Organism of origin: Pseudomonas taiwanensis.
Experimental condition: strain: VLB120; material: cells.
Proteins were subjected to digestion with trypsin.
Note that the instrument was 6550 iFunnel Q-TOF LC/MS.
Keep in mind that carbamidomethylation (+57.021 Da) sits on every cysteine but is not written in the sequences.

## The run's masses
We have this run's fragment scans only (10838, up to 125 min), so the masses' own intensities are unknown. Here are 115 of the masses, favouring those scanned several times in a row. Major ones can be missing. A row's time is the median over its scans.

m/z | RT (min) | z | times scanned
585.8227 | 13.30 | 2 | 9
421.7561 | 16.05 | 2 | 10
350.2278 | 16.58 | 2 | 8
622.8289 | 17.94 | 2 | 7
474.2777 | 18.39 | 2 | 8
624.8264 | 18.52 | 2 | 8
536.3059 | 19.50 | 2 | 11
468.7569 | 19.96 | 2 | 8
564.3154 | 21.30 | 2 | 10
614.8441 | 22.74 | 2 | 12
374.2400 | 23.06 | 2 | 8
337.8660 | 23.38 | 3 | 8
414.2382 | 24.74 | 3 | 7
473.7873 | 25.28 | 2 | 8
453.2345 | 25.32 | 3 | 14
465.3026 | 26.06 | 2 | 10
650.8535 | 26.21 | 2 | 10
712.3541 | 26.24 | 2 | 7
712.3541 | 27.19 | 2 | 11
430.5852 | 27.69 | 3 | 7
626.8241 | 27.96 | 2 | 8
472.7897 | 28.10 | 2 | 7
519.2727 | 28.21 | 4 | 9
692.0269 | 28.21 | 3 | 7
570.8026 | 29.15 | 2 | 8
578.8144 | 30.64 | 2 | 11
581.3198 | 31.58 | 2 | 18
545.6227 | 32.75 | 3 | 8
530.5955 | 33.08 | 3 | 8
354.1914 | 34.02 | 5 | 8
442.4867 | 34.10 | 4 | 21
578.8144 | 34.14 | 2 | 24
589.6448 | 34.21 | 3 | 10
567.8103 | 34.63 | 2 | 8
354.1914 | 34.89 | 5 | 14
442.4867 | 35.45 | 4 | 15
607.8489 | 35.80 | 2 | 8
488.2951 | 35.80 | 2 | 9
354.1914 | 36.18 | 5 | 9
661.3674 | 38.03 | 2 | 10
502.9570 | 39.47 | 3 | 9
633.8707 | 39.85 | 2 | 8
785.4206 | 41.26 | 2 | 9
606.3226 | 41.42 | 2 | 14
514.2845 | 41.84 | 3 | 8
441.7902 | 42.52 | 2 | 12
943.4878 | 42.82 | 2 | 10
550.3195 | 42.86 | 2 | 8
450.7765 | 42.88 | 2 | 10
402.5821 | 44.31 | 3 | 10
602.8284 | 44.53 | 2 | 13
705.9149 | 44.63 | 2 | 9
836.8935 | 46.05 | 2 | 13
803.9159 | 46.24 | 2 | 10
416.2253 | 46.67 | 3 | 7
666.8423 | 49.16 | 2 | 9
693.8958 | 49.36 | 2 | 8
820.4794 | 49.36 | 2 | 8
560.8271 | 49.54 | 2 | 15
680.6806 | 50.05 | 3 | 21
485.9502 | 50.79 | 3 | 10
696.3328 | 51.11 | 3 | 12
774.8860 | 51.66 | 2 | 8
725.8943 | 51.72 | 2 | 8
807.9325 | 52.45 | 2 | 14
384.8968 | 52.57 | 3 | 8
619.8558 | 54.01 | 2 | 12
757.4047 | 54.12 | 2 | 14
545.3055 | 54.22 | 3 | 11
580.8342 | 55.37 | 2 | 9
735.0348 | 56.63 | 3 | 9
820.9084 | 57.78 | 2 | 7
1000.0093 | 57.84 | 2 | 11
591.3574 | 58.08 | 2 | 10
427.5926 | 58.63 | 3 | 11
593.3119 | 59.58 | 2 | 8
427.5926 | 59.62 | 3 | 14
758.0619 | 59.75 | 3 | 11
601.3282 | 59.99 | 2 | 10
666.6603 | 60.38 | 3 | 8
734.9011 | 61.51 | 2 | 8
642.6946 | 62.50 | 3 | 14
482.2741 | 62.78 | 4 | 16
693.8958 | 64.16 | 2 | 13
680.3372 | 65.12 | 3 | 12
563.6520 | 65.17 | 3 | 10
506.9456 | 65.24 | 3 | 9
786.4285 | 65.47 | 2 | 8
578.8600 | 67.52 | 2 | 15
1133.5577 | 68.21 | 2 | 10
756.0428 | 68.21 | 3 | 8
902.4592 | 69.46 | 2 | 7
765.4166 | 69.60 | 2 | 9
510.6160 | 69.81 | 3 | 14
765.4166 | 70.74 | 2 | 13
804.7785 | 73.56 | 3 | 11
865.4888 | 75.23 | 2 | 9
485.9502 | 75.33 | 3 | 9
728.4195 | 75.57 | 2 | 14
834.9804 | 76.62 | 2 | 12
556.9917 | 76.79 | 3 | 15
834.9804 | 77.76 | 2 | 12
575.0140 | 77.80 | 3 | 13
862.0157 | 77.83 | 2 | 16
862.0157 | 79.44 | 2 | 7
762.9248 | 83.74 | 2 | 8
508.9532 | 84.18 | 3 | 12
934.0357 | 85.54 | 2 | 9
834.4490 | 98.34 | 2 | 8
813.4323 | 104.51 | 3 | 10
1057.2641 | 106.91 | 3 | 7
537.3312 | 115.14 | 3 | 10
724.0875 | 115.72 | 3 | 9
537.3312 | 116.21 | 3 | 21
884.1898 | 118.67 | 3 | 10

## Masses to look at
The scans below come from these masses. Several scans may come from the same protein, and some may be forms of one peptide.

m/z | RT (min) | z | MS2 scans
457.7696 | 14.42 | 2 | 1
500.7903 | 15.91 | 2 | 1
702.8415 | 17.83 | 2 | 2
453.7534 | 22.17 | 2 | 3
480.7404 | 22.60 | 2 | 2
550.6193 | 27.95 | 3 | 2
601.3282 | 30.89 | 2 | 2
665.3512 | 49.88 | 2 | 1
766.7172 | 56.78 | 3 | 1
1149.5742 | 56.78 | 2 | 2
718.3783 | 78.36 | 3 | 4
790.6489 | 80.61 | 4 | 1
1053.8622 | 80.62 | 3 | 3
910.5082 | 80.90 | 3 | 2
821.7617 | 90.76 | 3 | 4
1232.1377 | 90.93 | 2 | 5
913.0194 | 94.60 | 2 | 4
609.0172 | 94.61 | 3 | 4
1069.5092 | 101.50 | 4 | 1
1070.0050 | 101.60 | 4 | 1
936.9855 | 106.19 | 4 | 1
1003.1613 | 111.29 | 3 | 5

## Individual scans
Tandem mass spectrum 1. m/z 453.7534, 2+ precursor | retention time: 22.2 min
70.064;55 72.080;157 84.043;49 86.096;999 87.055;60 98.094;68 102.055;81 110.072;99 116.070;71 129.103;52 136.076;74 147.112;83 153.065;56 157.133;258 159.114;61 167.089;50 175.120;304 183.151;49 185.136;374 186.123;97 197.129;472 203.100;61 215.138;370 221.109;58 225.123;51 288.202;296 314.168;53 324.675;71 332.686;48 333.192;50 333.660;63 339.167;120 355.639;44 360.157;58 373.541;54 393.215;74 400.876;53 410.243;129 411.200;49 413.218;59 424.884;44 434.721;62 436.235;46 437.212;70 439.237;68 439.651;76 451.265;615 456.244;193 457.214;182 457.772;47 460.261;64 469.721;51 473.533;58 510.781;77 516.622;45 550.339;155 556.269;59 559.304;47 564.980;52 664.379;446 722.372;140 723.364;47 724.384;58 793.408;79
Peptide: ELNVYLR (0.99)
Protein: RNA polymerase sigma factor RpoS (rpoS, A0ABR6VBG7)
Marked peaks: y1 175.120 | y2 288.202 | y3 451.265 | y4 550.339 | y5 664.379 | y5^2+ 332.686 | b4 456.244 | b2-H2O 225.123 | b3-H2O 339.167 | a1 102.055 | a2 215.138 | immonium V 72.080 | immonium E-H2O 84.043 | immonium L/I 86.096 | immonium N 87.055 | immonium Y 136.076

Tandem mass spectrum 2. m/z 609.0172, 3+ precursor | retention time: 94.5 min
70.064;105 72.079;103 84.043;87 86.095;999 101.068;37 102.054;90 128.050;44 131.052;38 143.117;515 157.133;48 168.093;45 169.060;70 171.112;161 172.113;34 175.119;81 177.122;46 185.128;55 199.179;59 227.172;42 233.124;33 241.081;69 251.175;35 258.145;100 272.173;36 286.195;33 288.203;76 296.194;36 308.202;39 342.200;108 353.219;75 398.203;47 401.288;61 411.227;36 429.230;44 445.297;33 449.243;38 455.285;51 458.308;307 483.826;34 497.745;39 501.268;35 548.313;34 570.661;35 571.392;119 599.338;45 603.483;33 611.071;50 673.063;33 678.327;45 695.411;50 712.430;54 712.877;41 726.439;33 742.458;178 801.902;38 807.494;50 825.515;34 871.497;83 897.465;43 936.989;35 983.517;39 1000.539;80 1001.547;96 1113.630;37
Peptide: GLSLLDLIEEGNLGLIR (0.99)
Protein: RNA polymerase sigma factor RpoS (rpoS, A0ABR6VBG7)
Marked peaks: y1 175.119 | y2 288.203 | y3 401.288 | y4 458.308 | y5 571.392 | y5^2+ 286.195 | y7 742.458 | y8 871.497 | y9 1000.539 | y10 1113.630 | b2 171.112 | b3 258.145 | b6 599.338 | b7 712.430 | b8 825.515 | y9-NH3 983.517 | y10-H2O^2+ 548.313 | b4-H2O 353.219 | b8-H2O 807.494 | a2 143.117 | internal-LLD 342.200 | internal-LLDL 455.285 | immonium E-H2O 84.043 | immonium L/I 86.095 | immonium E 102.054 | y9 isotope 1001.547

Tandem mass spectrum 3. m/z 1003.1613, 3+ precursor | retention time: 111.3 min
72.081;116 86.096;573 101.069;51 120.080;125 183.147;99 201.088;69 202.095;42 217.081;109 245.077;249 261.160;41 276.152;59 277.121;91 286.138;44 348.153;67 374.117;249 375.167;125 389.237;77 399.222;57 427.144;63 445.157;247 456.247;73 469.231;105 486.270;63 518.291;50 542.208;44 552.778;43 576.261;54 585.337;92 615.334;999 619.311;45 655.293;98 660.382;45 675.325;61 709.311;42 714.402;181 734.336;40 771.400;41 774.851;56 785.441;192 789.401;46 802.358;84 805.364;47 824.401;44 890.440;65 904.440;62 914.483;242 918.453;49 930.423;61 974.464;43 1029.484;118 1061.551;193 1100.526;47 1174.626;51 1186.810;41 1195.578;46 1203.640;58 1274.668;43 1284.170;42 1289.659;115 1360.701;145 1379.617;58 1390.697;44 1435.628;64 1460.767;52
Peptide: DEEAPIFQVADYGLVADLFEAVPELEK (0.99)
Protein: Electron transfer flavoprotein subunit alpha (HU747_00105, A0ABR6V0M7)
Marked peaks: y2 276.152 | y3 389.237 | y5 615.334 | y6 714.402 | y7 785.441 | y8 914.483 | y9 1061.551 | y10 1174.626 | y11 1289.659 | y12 1360.701 | b2 245.077 | b3 374.117 | b4 445.157 | b5 542.208 | b6 655.293 | b7 802.358 | b8 930.423 | b9 1029.484 | b10 1100.526 | b13 1435.628 | b4-H2O 427.144 | a2 217.081 | internal-EA 201.088 | internal-IF 261.160 | internal-VAD 286.138 | internal-FEA 348.153 | internal-LVAD 399.222 | internal-PELE 469.231 | internal-PIFQ 486.270 | internal-PIFQV 585.337 | immonium V 72.081 | immonium L/I 86.096 | immonium F 120.080

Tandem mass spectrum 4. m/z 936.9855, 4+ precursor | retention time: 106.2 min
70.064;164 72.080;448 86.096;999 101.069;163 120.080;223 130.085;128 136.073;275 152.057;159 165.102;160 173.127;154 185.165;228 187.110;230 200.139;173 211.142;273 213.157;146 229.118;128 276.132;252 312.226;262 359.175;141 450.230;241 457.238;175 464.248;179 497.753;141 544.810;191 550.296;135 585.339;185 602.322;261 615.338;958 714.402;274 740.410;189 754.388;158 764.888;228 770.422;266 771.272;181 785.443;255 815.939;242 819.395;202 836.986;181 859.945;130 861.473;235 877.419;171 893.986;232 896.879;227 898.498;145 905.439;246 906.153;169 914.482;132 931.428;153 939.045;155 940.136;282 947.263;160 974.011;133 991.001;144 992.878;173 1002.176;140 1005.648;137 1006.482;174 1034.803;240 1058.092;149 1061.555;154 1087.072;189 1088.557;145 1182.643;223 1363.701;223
Against scan 3, this peptide measures about 737.45 Da heavier. Shared peaks include scan 3's y5, y6, y7, y8 and y9.
Peptide: VIVAINKDEEAPIFQVADYGLVADLFEAVPELEK (0.90)
Protein: Electron transfer flavoprotein subunit alpha (HU747_00105, A0ABR6V0M7)
Marked peaks: y5 615.338 | y6 714.402 | y7 785.443 | y8 914.482 | y9 1061.555 | b2 213.157 | b3 312.226 | b11 1182.643 | b14^2+ 770.422 | b20^2+ 1087.072 | y1-NH3 130.085 | a2 185.165 | internal-PIFQV 585.339 | immonium P 70.064 | immonium V 72.080 | immonium L/I 86.096 | immonium F 120.080

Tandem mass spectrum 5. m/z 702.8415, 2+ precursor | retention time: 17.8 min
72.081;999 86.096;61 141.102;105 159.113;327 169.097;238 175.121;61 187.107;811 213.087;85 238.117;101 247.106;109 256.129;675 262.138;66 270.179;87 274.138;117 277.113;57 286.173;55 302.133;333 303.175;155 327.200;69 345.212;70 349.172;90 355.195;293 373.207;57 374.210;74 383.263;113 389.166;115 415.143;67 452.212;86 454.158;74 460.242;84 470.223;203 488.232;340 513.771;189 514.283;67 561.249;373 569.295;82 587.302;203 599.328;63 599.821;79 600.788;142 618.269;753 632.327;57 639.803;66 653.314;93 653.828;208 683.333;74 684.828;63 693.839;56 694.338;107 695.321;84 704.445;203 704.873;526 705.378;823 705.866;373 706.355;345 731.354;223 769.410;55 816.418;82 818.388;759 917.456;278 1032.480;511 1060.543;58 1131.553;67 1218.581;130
Peptide: VSSVDVSLGPDSDK (0.99)
Protein: RNA polymerase sigma factor RpoS (rpoS, A0ABR6VBG7)
Marked peaks: y2 262.138 | y3 349.172 | y5 561.249 | y6 618.269 | y7 731.354 | y8 818.388 | y9 917.456 | y10 1032.480 | y11 1131.553 | y12 1218.581 | y13^2+ 653.314 | b2 187.107 | b3 274.138 | b4 373.207 | b5 488.232 | b6 587.302 | y12-H2O^2+ 600.788 | b2-H2O 169.097 | b3-H2O 256.129 | b4-H2O 355.195 | b5-H2O 470.223 | b6-H2O 569.295 | b8-H2O 769.410 | a2 159.113 | a4 345.212 | a5 460.242 | precursor-H2O^2+ 693.839 | precursor-NH3^2+ 694.338 | internal-PD 213.087 | internal-SVD 302.133 | internal-SSVD 389.166 | internal-PDSD 415.143 | immonium V 72.081 | immonium L/I 86.096

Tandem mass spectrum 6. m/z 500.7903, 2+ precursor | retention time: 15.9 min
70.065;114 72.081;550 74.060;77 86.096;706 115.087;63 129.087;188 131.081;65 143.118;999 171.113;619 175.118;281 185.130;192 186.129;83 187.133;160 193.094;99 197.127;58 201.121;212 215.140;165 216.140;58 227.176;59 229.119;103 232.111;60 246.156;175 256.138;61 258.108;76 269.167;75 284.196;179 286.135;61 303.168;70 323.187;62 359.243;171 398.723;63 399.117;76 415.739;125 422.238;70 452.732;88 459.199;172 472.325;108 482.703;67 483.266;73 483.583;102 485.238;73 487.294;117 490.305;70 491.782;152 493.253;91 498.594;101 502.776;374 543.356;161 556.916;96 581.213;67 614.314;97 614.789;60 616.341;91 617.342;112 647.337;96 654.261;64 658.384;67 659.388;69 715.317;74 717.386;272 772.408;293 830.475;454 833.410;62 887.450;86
Peptide: AVLTEQLAR (0.99)
Protein: Probable M18 family aminopeptidase 2 (apeB, A0ABR6V835)
Marked peaks: y1 175.118 | y2 246.156 | y3 359.243 | y4 487.294 | y5 616.341 | y6 717.386 | y7 830.475 | y7^2+ 415.739 | b2 171.113 | b3 284.196 | a2 143.118 | precursor-H2O^2+ 491.782 | internal-LA 185.130 | internal-LT-H2O 197.127 | internal-LT 215.140 | internal-EQ 258.108 | immonium V 72.081 | immonium T 74.060 | immonium L/I 86.096

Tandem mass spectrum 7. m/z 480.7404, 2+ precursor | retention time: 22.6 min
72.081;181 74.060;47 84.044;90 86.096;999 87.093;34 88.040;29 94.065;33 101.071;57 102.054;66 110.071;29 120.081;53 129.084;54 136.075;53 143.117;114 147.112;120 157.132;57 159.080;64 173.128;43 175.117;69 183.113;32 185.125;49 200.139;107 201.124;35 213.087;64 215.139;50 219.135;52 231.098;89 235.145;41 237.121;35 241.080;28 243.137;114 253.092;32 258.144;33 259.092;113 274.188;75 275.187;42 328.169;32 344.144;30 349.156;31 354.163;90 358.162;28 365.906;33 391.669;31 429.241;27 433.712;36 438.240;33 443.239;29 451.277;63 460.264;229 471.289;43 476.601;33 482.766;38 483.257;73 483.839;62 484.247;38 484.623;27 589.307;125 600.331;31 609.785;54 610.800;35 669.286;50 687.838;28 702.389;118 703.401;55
Peptide: EELEWVR (0.98)
Protein: Energy-dependent translational throttle protein EttA (ettA, A0A7L9GHK1)
Marked peaks: y1 175.117 | y2 274.188 | y3 460.264 | y4 589.307 | y5 702.389 | b2 259.092 | y3-NH3 443.239 | b2-H2O 241.080 | b3-H2O 354.163 | b5-H2O 669.286 | a1 102.054 | a2 231.098 | immonium V 72.081 | immonium E-H2O 84.044 | immonium L/I 86.096

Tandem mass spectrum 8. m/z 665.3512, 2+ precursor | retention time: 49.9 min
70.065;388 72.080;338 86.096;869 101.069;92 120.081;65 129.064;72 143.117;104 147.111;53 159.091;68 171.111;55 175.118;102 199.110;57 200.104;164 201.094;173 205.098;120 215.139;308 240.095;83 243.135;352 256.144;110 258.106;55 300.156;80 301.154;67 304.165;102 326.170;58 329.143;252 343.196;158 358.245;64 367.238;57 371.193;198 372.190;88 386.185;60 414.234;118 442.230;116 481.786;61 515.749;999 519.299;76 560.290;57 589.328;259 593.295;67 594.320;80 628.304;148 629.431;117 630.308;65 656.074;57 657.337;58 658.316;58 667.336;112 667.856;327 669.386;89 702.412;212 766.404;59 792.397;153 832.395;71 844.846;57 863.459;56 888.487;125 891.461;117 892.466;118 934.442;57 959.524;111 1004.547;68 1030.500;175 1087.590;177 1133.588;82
Peptide: IEGAAWLAETIR (0.90)
Protein: 3-methyl-2-oxobutanoate hydroxymethyltransferase (panB, A0ABR6V383)
Marked peaks: y1 175.118 | y5 589.328 | y6 702.412 | y7 888.487 | y8 959.524 | y10 1087.590 | b2 243.135 | b3 300.156 | b4 371.193 | b5 442.230 | b6 628.304 | y6-NH3^2+ 343.196 | a2 215.139 | a5 414.234 | internal-GAA 200.104 | internal-EGA-H2O 240.095 | internal-EGA 258.106 | internal-EGAA 329.143 | immonium L/I 86.096 | immonium W 159.091

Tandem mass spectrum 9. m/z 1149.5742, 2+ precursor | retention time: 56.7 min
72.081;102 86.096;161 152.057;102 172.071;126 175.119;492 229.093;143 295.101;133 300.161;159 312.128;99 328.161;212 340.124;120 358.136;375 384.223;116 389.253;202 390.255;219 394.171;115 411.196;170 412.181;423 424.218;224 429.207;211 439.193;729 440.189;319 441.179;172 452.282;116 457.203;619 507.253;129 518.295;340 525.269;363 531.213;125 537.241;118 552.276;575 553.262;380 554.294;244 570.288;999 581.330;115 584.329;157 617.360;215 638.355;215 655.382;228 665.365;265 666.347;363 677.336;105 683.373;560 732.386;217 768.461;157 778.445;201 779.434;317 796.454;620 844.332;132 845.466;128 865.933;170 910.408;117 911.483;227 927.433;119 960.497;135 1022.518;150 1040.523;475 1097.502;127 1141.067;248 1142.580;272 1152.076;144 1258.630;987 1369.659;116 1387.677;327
Peptide: EGGNVLLLDEPSNDLDVETLR (0.99)
Protein: Energy-dependent translational throttle protein EttA (ettA, A0A7L9GHK1)
Marked peaks: y1 175.119 | y3 389.253 | y4 518.295 | y5 617.360 | y6 732.386 | y7 845.466 | y8 960.497 | y11 1258.630 | y12 1387.677 | b4 358.136 | b5 457.203 | b6 570.288 | b7 683.373 | b8 796.454 | b9 911.483 | b10 1040.523 | y12-H2O 1369.659 | b4-H2O 340.124 | b5-H2O 439.193 | b6-H2O 552.276 | b6-NH3 553.262 | b7-H2O 665.365 | b7-NH3 666.347 | b8-H2O 778.445 | b8-NH3 779.434 | b10-H2O 1022.518 | a5 429.207 | a7 655.382 | a8 768.461 | precursor-NH3^2+ 1141.067 | internal-GN 172.071 | internal-GGN 229.093 | internal-GGNV 328.161 | internal-GNVL 384.223 | immonium V 72.081 | immonium L/I 86.096

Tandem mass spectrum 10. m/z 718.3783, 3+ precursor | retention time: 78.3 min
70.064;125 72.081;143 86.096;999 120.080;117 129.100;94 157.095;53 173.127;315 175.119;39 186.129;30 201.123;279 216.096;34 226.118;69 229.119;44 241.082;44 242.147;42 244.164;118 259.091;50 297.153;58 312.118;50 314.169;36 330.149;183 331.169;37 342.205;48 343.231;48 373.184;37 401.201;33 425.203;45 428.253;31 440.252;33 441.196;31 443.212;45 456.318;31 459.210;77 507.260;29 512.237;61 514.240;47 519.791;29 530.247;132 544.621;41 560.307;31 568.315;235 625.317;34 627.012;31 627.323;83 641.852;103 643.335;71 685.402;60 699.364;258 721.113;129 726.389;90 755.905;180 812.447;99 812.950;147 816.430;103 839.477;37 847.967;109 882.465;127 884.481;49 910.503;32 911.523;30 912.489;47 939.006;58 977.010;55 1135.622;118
Peptide: SLEEALLDFPGAAIVISHDR (0.99)
Protein: Energy-dependent translational throttle protein EttA (ettA, A0A7L9GHK1)
Marked peaks: y1 175.119 | y4 514.240 | y5 627.323 | y5^2+ 314.169 | y6 726.389 | y7 839.477 | y8 910.503 | y10^2+ 519.791 | y11 1135.622 | y11^2+ 568.315 | y12^2+ 641.852 | y13^2+ 699.364 | y14^2+ 755.905 | y15^2+ 812.447 | y16^2+ 847.967 | y17^2+ 912.489 | y18^2+ 977.010 | b2 201.123 | b4 459.210 | b5 530.247 | b6 643.335 | b4-H2O 441.196 | b5-H2O 512.237 | b6-H2O 625.317 | a2 173.127 | internal-PGA 226.118 | internal-LD 229.119 | internal-EE-H2O 241.082 | internal-EE 259.091 | internal-LLD 342.205 | internal-LEEA 443.212 | immonium P 70.064 | immonium V 72.081 | immonium L/I 86.096 | immonium F 120.080 | y15^2+ isotope 812.950

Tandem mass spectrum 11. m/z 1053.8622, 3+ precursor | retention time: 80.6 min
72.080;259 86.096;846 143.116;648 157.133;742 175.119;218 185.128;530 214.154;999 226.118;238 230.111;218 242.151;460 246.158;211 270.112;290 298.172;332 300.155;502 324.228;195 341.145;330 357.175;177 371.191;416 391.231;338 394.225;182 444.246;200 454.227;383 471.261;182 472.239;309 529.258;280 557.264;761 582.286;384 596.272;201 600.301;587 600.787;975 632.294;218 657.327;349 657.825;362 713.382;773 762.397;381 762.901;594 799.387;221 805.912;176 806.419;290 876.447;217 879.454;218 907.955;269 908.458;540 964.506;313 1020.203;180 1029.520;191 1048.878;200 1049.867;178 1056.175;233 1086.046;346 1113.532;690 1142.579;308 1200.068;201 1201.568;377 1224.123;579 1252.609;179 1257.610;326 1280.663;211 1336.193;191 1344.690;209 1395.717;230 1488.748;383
Peptide: ALDATQLYLNEIGFSPLLSPEEEVHFAR (0.99)
Protein: RNA polymerase sigma factor RpoS (rpoS, A0ABR6VBG7)
Marked peaks: y1 175.119 | y2 246.158 | y9 1113.532 | y9^2+ 557.264 | y10^2+ 600.787 | y11^2+ 657.327 | y13^2+ 762.397 | y14^2+ 805.912 | y15^2+ 879.454 | y16^2+ 907.955 | y17^2+ 964.506 | y19^2+ 1086.046 | y20^2+ 1142.579 | y21^2+ 1224.123 | y22^2+ 1280.663 | y23^2+ 1344.690 | b2 185.128 | b3 300.155 | b4 371.191 | b5 472.239 | b6 600.301 | b7 713.382 | b8 876.447 | y23-NH3^2+ 1336.193 | b5-H2O 454.227 | b6-H2O 582.286 | a2 157.133 | a5 444.246 | internal-QL-CO 214.154 | internal-TQ 230.111 | internal-QL 242.151 | internal-PLL 324.228 | internal-LNE 357.175 | immonium V 72.080 | immonium L/I 86.096 | y11^2+ isotope 657.825 | y13^2+ isotope 762.901 | y14^2+ isotope 806.419 | y16^2+ isotope 908.458

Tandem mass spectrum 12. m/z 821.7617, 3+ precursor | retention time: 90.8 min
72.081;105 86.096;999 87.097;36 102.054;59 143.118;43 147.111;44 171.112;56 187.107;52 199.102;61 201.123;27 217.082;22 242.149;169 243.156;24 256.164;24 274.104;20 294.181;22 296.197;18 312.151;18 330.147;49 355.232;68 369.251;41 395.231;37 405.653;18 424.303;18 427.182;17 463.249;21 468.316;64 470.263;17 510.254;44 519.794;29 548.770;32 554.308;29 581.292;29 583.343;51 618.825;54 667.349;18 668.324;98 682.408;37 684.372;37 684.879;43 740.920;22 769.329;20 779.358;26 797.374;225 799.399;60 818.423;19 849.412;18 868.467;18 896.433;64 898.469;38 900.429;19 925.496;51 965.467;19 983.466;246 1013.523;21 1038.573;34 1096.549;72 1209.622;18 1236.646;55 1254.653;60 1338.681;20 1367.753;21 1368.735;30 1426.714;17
Peptide: VAALLDVDQISEIISVESADTFK (0.99)
Protein: Electron transfer flavoprotein subunit alpha (HU747_00105, A0ABR6V0M7)
Marked peaks: y1 147.111 | y2 294.181 | y3 395.231 | y4 510.254 | y5 581.292 | y6 668.324 | y8 896.433 | y9 983.466 | y10 1096.549 | y11 1209.622 | y12 1338.681 | b2 171.112 | b3 242.149 | b4 355.232 | b5 468.316 | b6 583.343 | b7 682.408 | b9 925.496 | b10 1038.573 | b12 1254.653 | y7-H2O 779.358 | b12-H2O 1236.646 | a2 143.118 | internal-SV 187.107 | internal-IS 201.123 | internal-SE 217.082 | internal-AAL 256.164 | internal-SAD 274.104 | internal-AALL 369.251 | immonium V 72.081 | immonium L/I 86.096 | immonium E 102.054

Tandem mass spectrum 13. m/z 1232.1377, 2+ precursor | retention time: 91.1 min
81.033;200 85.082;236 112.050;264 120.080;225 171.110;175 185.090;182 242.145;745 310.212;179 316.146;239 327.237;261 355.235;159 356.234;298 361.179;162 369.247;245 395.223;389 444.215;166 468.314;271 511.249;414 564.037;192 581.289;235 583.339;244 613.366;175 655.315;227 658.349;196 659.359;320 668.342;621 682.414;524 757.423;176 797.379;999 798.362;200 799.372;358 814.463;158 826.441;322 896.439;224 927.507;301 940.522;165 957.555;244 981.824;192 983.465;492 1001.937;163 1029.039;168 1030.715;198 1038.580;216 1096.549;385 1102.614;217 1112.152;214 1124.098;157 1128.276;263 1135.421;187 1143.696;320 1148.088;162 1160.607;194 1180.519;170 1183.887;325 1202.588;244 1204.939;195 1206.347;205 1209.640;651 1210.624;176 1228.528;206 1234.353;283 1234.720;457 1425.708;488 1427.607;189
Same neutral mass as scan 12, in a different charge state and at about the same time. The peaks in common include that scan's b7, b10, y3, y5, y8, y9, y10 and y11.
Peptide: VAALLDVDQISEIISVESADTFK (0.99)
Protein: Electron transfer flavoprotein subunit alpha (HU747_00105, A0ABR6V0M7)
Marked peaks: y3 395.223 | y5 581.289 | y7 797.379 | y8 896.439 | y9 983.465 | y10 1096.549 | y11 1209.640 | y13 1425.708 | b2 171.110 | b3 242.145 | b4 355.235 | b5 468.314 | b6 583.339 | b7 682.414 | b10 1038.580 | a4 327.237 | internal-AALL 369.247 | immonium F 120.080

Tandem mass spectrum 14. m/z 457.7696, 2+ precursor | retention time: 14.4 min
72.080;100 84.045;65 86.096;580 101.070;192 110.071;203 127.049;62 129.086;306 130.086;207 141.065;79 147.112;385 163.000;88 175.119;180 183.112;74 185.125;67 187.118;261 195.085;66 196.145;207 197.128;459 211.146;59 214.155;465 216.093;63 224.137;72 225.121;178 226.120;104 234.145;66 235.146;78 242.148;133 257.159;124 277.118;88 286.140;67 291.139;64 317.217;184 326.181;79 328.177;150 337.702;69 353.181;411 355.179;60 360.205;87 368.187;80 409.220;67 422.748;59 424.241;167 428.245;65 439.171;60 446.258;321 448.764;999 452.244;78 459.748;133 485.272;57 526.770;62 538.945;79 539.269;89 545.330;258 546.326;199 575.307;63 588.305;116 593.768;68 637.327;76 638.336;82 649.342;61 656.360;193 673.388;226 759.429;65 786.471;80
Peptide: QIQVEGLK (0.98)
Protein: RNA polymerase sigma factor RpoS (rpoS, A0ABR6VBG7)
Marked peaks: y1 147.112 | y3 317.217 | y4 446.258 | y5 545.330 | y6 673.388 | y7 786.471 | b2 242.148 | y1-NH3 130.086 | y4-H2O 428.245 | y6-NH3 656.360 | b2-H2O 224.137 | b2-NH3 225.121 | b3-NH3 353.181 | b4-NH3 452.244 | b6-H2O 637.327 | a1 101.070 | a2 214.155 | precursor-H2O^2+ 448.764 | internal-VEG 286.140 | immonium V 72.080 | immonium E-H2O 84.045 | immonium L/I 86.096

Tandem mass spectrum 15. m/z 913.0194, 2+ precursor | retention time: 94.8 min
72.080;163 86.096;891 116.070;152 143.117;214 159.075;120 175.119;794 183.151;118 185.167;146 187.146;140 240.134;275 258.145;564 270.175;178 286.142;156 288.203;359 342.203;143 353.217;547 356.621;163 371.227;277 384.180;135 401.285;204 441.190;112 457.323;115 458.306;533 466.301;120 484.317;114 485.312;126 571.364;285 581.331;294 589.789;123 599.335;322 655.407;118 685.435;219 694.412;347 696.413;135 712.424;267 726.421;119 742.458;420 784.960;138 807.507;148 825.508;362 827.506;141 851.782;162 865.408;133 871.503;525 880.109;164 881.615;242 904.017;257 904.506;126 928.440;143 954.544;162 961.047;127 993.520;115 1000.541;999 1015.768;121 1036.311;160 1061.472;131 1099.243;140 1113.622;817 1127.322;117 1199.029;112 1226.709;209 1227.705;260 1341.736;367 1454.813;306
Same neutral mass as scan 2, at another charge and at about the same time. The peaks in common include that scan's y1, y2, y3, y4, y7, y8, y9 and y10.
Peptide: GLSLLDLIEEGNLGLIR (0.99)
Protein: RNA polymerase sigma factor RpoS (rpoS, A0ABR6VBG7)
Marked peaks: y1 175.119 | y2 288.203 | y3 401.285 | y4 458.306 | y6 685.435 | y7 742.458 | y8 871.503 | y9 1000.541 | y10 1113.622 | y11 1226.709 | y12 1341.736 | y13 1454.813 | b3 258.145 | b4 371.227 | b5 484.317 | b6 599.335 | b7 712.424 | b8 825.508 | b9 954.544 | b3-H2O 240.134 | b4-H2O 353.217 | b5-H2O 466.301 | b6-H2O 581.331 | b7-H2O 694.412 | b8-H2O 807.507 | a2 143.117 | precursor-H2O^2+ 904.017 | precursor-NH3^2+ 904.506 | internal-LLD 342.203 | immonium L/I 86.096 | y11 isotope 1227.705

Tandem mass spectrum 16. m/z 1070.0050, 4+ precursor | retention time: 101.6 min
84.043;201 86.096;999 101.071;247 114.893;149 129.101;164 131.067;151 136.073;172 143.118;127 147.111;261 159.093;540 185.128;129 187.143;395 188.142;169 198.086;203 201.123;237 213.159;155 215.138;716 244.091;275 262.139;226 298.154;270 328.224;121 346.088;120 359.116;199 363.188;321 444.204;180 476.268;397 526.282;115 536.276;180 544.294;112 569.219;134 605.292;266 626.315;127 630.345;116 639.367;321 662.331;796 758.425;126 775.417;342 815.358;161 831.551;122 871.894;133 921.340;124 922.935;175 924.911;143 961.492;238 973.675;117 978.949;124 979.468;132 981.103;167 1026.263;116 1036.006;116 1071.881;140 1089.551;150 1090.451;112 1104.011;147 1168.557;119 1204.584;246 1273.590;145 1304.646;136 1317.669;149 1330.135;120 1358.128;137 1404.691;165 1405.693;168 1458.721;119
Peptide: TLLDTLTDDRPTDPCELLQDDDLSQSIDQWLGELTDK via the M+2 peak (0.85)
Protein: RNA polymerase sigma factor RpoS (rpoS, A0ABR6VBG7)
Marked peaks: y1 147.111 | y2 262.139 | y3 363.188 | y4 476.268 | y6 662.331 | y7 775.417 | y8 961.492 | y9 1089.551 | y10 1204.584 | y11 1317.669 | y12 1404.691 | b2 215.138 | b3 328.224 | b5 544.294 | b7 758.425 | b17^2+ 978.949 | y1-H2O 129.101 | y9-H2O^2+ 536.276 | b5-H2O 526.282 | b6-H2O 639.367 | a2 187.143 | internal-LS 201.123 | internal-QD 244.091 | internal-DDD 346.088 | internal-QDD 359.116 | internal-DLSQ 444.204 | immonium E-H2O 84.043 | immonium L/I 86.096 | immonium Q 101.071 | immonium W 159.093 | y12 isotope 1405.693

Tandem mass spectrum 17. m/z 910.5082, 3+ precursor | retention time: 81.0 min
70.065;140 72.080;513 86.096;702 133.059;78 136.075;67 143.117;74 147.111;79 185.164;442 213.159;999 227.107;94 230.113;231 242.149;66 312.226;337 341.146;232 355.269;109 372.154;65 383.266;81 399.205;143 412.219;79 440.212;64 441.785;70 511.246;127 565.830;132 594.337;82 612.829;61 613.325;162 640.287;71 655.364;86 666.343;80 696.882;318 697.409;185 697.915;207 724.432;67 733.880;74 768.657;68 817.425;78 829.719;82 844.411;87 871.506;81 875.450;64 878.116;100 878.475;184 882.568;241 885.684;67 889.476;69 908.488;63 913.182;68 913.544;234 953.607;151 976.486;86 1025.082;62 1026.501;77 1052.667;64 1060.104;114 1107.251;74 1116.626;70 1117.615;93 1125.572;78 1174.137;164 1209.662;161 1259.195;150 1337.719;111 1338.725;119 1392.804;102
Peptide: VLVADNAAYAHVLPENVAPLIVELAK (0.90)
Protein: Electron transfer flavoprotein subunit alpha (HU747_00105, A0ABR6V0M7)
Marked peaks: y1 147.111 | y8 882.568 | y8^2+ 441.785 | y9 953.607 | y10 1052.667 | y13 1392.804 | y16^2+ 871.506 | y21^2+ 1116.626 | y22^2+ 1174.137 | y23^2+ 1209.662 | y24^2+ 1259.195 | b2 213.159 | b3 312.226 | b4 383.266 | b11 1125.572 | b12^2+ 612.829 | b13 1337.719 | b7-NH3 666.343 | a2 185.164 | a4 355.269 | internal-PEN 341.146 | internal-ADNA 372.154 | internal-PENV 440.212 | immonium P 70.065 | immonium V 72.080 | immonium L/I 86.096 | immonium Y 136.075 | b13 isotope 1338.725

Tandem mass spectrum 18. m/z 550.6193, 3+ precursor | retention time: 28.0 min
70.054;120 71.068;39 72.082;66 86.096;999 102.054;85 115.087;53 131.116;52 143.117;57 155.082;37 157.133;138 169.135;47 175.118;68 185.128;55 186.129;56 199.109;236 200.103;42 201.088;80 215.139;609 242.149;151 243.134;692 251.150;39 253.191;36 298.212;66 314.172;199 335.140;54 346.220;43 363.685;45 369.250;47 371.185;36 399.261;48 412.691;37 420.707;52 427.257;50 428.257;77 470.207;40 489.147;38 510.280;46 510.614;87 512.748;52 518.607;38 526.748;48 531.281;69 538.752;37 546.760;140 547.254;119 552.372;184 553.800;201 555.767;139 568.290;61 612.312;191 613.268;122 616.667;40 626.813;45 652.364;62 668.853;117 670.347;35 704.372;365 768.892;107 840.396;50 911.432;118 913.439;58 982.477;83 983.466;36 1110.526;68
Peptide: LEAILQAADGHNLER (0.99)
Protein: Energy-dependent translational throttle protein EttA (ettA, A0A7L9GHK1)
Marked peaks: y1 175.118 | y4 531.281 | y7 840.396 | y7^2+ 420.707 | y8 911.432 | y9 982.477 | y10 1110.526 | y10^2+ 555.767 | y11^2+ 612.312 | y12^2+ 668.853 | y13^2+ 704.372 | y14^2+ 768.892 | b2 243.134 | b3 314.172 | b4 427.257 | y10-H2O^2+ 546.760 | y10-NH3^2+ 547.254 | a2 215.139 | a4 399.261 | internal-AI-CO 157.133 | internal-AI 185.128 | internal-QA 200.103 | internal-EA 201.088 | internal-LQ 242.149 | internal-AIL 298.212 | immonium L/I 86.096 | immonium E 102.054

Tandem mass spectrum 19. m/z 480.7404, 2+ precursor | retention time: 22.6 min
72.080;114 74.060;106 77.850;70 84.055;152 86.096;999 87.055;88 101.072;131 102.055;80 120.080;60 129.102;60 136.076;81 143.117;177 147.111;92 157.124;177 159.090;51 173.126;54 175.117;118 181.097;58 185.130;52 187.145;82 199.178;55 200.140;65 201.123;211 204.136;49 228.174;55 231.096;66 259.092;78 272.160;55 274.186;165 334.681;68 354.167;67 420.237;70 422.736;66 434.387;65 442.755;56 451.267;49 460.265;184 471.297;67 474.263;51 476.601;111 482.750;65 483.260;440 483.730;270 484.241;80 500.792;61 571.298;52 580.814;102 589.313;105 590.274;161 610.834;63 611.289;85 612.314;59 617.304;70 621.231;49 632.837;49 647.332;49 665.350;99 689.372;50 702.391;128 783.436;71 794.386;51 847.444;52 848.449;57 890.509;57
The same precursor as scan 7 and at about the same time. Recurring here: scan 7's b2, y1, y2, y3, y4 and y5.
Peptide: EELEWVR (0.98)
Protein: Energy-dependent translational throttle protein EttA (ettA, A0A7L9GHK1)
Marked peaks: y1 175.117 | y2 274.186 | y3 460.265 | y4 589.313 | y5 702.391 | b2 259.092 | y4-H2O 571.298 | b3-H2O 354.167 | a1 102.055 | a2 231.096 | immonium V 72.080 | immonium L/I 86.096 | immonium W 159.090

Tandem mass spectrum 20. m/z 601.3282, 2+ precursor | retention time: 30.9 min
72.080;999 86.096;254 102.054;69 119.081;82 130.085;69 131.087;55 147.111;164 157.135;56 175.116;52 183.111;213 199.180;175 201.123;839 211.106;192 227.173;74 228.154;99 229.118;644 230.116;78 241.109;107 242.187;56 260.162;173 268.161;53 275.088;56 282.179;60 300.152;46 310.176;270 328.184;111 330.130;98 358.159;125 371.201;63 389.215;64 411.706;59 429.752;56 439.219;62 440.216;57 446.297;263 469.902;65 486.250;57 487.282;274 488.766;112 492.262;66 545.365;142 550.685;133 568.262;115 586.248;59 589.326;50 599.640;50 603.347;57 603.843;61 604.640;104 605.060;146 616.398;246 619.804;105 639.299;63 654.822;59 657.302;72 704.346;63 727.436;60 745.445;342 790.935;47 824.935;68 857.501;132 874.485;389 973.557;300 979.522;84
Peptide: EVVEEAVSVIK (0.90)
Protein: Energy-dependent translational throttle protein EttA (ettA, A0A7L9GHK1)
Marked peaks: y1 147.111 | y4 446.297 | y5 545.365 | y6 616.398 | y7 745.445 | y8 874.485 | y9 973.557 | y9^2+ 487.282 | b2 229.118 | b3 328.184 | b6 657.302 | y1-NH3 130.085 | y2-H2O 242.187 | y7-H2O 727.436 | b2-H2O 211.106 | b3-H2O 310.176 | b4-H2O 439.219 | b5-H2O 568.262 | b6-H2O 639.299 | a1 102.054 | a2 201.123 | internal-EEA 330.130 | internal-VEE 358.159 | immonium V 72.080 | immonium L/I 86.096

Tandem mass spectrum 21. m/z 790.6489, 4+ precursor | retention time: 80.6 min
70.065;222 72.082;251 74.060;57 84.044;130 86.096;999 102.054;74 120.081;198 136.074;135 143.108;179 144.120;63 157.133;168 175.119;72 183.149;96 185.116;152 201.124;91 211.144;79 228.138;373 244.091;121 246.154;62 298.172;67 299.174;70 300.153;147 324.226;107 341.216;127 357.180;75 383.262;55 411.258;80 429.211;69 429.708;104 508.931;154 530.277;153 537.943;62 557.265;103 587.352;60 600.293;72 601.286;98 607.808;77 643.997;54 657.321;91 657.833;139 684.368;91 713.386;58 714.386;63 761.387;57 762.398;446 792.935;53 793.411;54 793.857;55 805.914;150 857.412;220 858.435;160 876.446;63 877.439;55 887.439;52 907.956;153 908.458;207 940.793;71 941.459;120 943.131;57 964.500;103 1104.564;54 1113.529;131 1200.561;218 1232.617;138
Same neutral mass as scan 11, at another charge and at about the same time. Recurring here: scan 11's y2, y9, y9^2+, y11^2+, y13^2+, y14^2+, y16^2+ and y17^2+.
Peptide: ALDATQLYLNEIGFSPLLSPEEEVHFAR (0.99)
Protein: RNA polymerase sigma factor RpoS (rpoS, A0ABR6VBG7)
Marked peaks: y1 175.119 | y2 246.154 | y4 530.277 | y7 887.439 | y9 1113.529 | y9^2+ 557.265 | y10 1200.561 | y11^2+ 657.321 | y13^2+ 762.398 | y14^2+ 805.914 | y16^2+ 907.956 | y17^2+ 964.500 | b3 300.153 | b6 600.293 | b7 713.386 | b8 876.446 | b11 1232.617 | b8-H2O 858.435 | a2 157.133 | internal-PL-CO 183.149 | internal-LS 201.124 | internal-PL 211.144 | internal-NE 244.091 | internal-PLL 324.226 | internal-SPLL 411.258 | immonium P 70.065 | immonium V 72.082 | immonium T 74.060 | immonium E-H2O 84.044 | immonium L/I 86.096 | immonium E 102.054 | immonium F 120.081 | immonium Y 136.074 | y16^2+ isotope 908.458

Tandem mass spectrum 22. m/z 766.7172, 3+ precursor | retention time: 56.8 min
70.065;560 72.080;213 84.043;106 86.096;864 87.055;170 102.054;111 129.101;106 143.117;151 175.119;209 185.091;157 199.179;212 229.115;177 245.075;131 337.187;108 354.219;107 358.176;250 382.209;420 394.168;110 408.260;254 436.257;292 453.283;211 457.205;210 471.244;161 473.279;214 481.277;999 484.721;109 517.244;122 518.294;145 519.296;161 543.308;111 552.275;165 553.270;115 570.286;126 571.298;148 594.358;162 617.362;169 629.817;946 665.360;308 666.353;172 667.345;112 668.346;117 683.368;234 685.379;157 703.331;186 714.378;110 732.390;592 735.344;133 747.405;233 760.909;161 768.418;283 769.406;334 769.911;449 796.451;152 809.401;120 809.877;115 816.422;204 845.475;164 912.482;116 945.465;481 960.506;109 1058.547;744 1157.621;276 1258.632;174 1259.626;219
The same neutral mass as scan 9, at another charge and at about the same time. The peaks in common include that scan's b8, y1, y4, y5, y6, y7, y8 and y11.
Peptide: EGGNVLLLDEPSNDLDVETLR (0.99)
Protein: Energy-dependent translational throttle protein EttA (ettA, A0A7L9GHK1)
Marked peaks: y1 175.119 | y4 518.294 | y5 617.362 | y6 732.390 | y7 845.475 | y8 960.506 | y11 1258.632 | y11^2+ 629.817 | b5 457.205 | b6 570.286 | b7 683.368 | b8 796.451 | y6-H2O 714.378 | y16-H2O^2+ 912.482 | b6-H2O 552.275 | b7-H2O 665.360 | b7-NH3 666.353 | a1 102.054 | internal-LLDE 471.244 | immonium P 70.065 | immonium V 72.080 | immonium L/I 86.096 | immonium N 87.055 | y11 isotope 1259.626

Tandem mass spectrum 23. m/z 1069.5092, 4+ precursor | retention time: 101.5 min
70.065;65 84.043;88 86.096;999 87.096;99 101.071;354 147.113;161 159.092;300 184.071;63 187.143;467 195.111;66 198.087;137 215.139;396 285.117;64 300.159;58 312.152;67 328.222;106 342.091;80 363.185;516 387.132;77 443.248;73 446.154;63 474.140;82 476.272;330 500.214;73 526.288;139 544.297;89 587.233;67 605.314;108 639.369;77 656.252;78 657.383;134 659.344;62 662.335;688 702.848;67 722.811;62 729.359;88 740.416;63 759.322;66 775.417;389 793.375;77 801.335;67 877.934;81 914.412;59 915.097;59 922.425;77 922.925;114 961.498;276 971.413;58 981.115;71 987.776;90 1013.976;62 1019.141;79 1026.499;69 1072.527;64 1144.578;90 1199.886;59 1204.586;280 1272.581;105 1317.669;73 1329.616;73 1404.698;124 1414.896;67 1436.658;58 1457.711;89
Peptide: TLLDTLTDDRPTDPCELLQDDDLSQSIDQWLGELTDK (0.99)
Protein: RNA polymerase sigma factor RpoS (rpoS, A0ABR6VBG7)
Marked peaks: y1 147.113 | y3 363.185 | y4 476.272 | y5 605.314 | y6 662.335 | y7 775.417 | y8 961.498 | y10 1204.586 | y11 1317.669 | y11^2+ 659.344 | y12 1404.698 | y12^2+ 702.848 | b2 215.139 | b3 328.222 | b4 443.248 | b5 544.297 | b6 657.383 | b10 1144.578 | b13 1457.711 | b13^2+ 729.359 | b16^2+ 922.425 | y9-NH3 1072.527 | b5-H2O 526.288 | b6-H2O 639.369 | b7-H2O 740.416 | b18-H2O^2+ 1026.499 | a2 187.143 | internal-PCE 387.132 | internal-PCEL 500.214 | immonium P 70.065 | immonium L/I 86.096 | immonium Q 101.071 | immonium W 159.092 | b16^2+ isotope 922.925

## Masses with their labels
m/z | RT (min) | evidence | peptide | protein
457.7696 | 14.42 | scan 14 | QIQVEGLK | rpoS
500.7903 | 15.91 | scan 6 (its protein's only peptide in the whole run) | AVLTEQLAR | apeB (rests on one peptide)
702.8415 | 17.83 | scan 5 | VSSVDVSLGPDSDK | rpoS
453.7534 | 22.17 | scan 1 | ELNVYLR | rpoS
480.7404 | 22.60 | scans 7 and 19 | EELEWVR | ettA
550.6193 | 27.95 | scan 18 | LEAILQAADGHNLER | ettA
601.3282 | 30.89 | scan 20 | EVVEEAVSVIK | ettA
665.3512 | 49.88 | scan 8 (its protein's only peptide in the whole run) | IEGAAWLAETIR | panB (rests on one peptide)
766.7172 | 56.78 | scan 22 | EGGNVLLLDEPSNDLDVETLR | ettA
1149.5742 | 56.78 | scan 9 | EGGNVLLLDEPSNDLDVETLR | ettA
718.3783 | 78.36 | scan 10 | SLEEALLDFPGAAIVISHDR | ettA
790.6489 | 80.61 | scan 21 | ALDATQLYLNEIGFSPLLSPEEEVHFAR | rpoS
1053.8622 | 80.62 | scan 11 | ALDATQLYLNEIGFSPLLSPEEEVHFAR | rpoS
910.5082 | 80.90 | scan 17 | VLVADNAAYAHVLPENVAPLIVELAK | Electron transfer flavoprotein subunit alpha (A0ABR6V0M7)
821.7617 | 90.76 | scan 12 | VAALLDVDQISEIISVESADTFK | Electron transfer flavoprotein subunit alpha (A0ABR6V0M7)
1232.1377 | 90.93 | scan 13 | VAALLDVDQISEIISVESADTFK | Electron transfer flavoprotein subunit alpha (A0ABR6V0M7)
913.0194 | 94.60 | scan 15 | GLSLLDLIEEGNLGLIR | rpoS
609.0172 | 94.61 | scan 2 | GLSLLDLIEEGNLGLIR | rpoS
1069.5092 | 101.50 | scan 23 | TLLDTLTDDRPTDPCELLQDDDLSQSIDQWLGELTDK | rpoS
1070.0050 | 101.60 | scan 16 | TLLDTLTDDRPTDPCELLQDDDLSQSIDQWLGELTDK via the M+2 peak | rpoS
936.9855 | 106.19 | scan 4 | VIVAINKDEEAPIFQVADYGLVADLFEAVPELEK | Electron transfer flavoprotein subunit alpha (A0ABR6V0M7)
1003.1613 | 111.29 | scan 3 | DEEAPIFQVADYGLVADLFEAVPELEK | Electron transfer flavoprotein subunit alpha (A0ABR6V0M7)

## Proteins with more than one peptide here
- Scans 1, 2, 5, 11, 14, 15, 16, 21 and 23: 6 peptides of RNA polymerase sigma factor RpoS (rpoS, A0ABR6VBG7). These scans cover residues 60-87, 119-135, 180-186, 225-275 and 310-317 of its 335 residues.
- Scans 3, 4, 12, 13 and 17: 4 peptides of Electron transfer flavoprotein subunit alpha (HU747_00105, A0ABR6V0M7). These scans cover residues 57-82, 102-124 and 274-307 of its 309 residues.
- Scans 7, 9, 10, 18, 19, 20 and 22: 5 peptides of Energy-dependent translational throttle protein EttA (ettA, A0A7L9GHK1). These scans cover residues 88-98, 128-142, 271-277 and 461-501 of its 555 residues.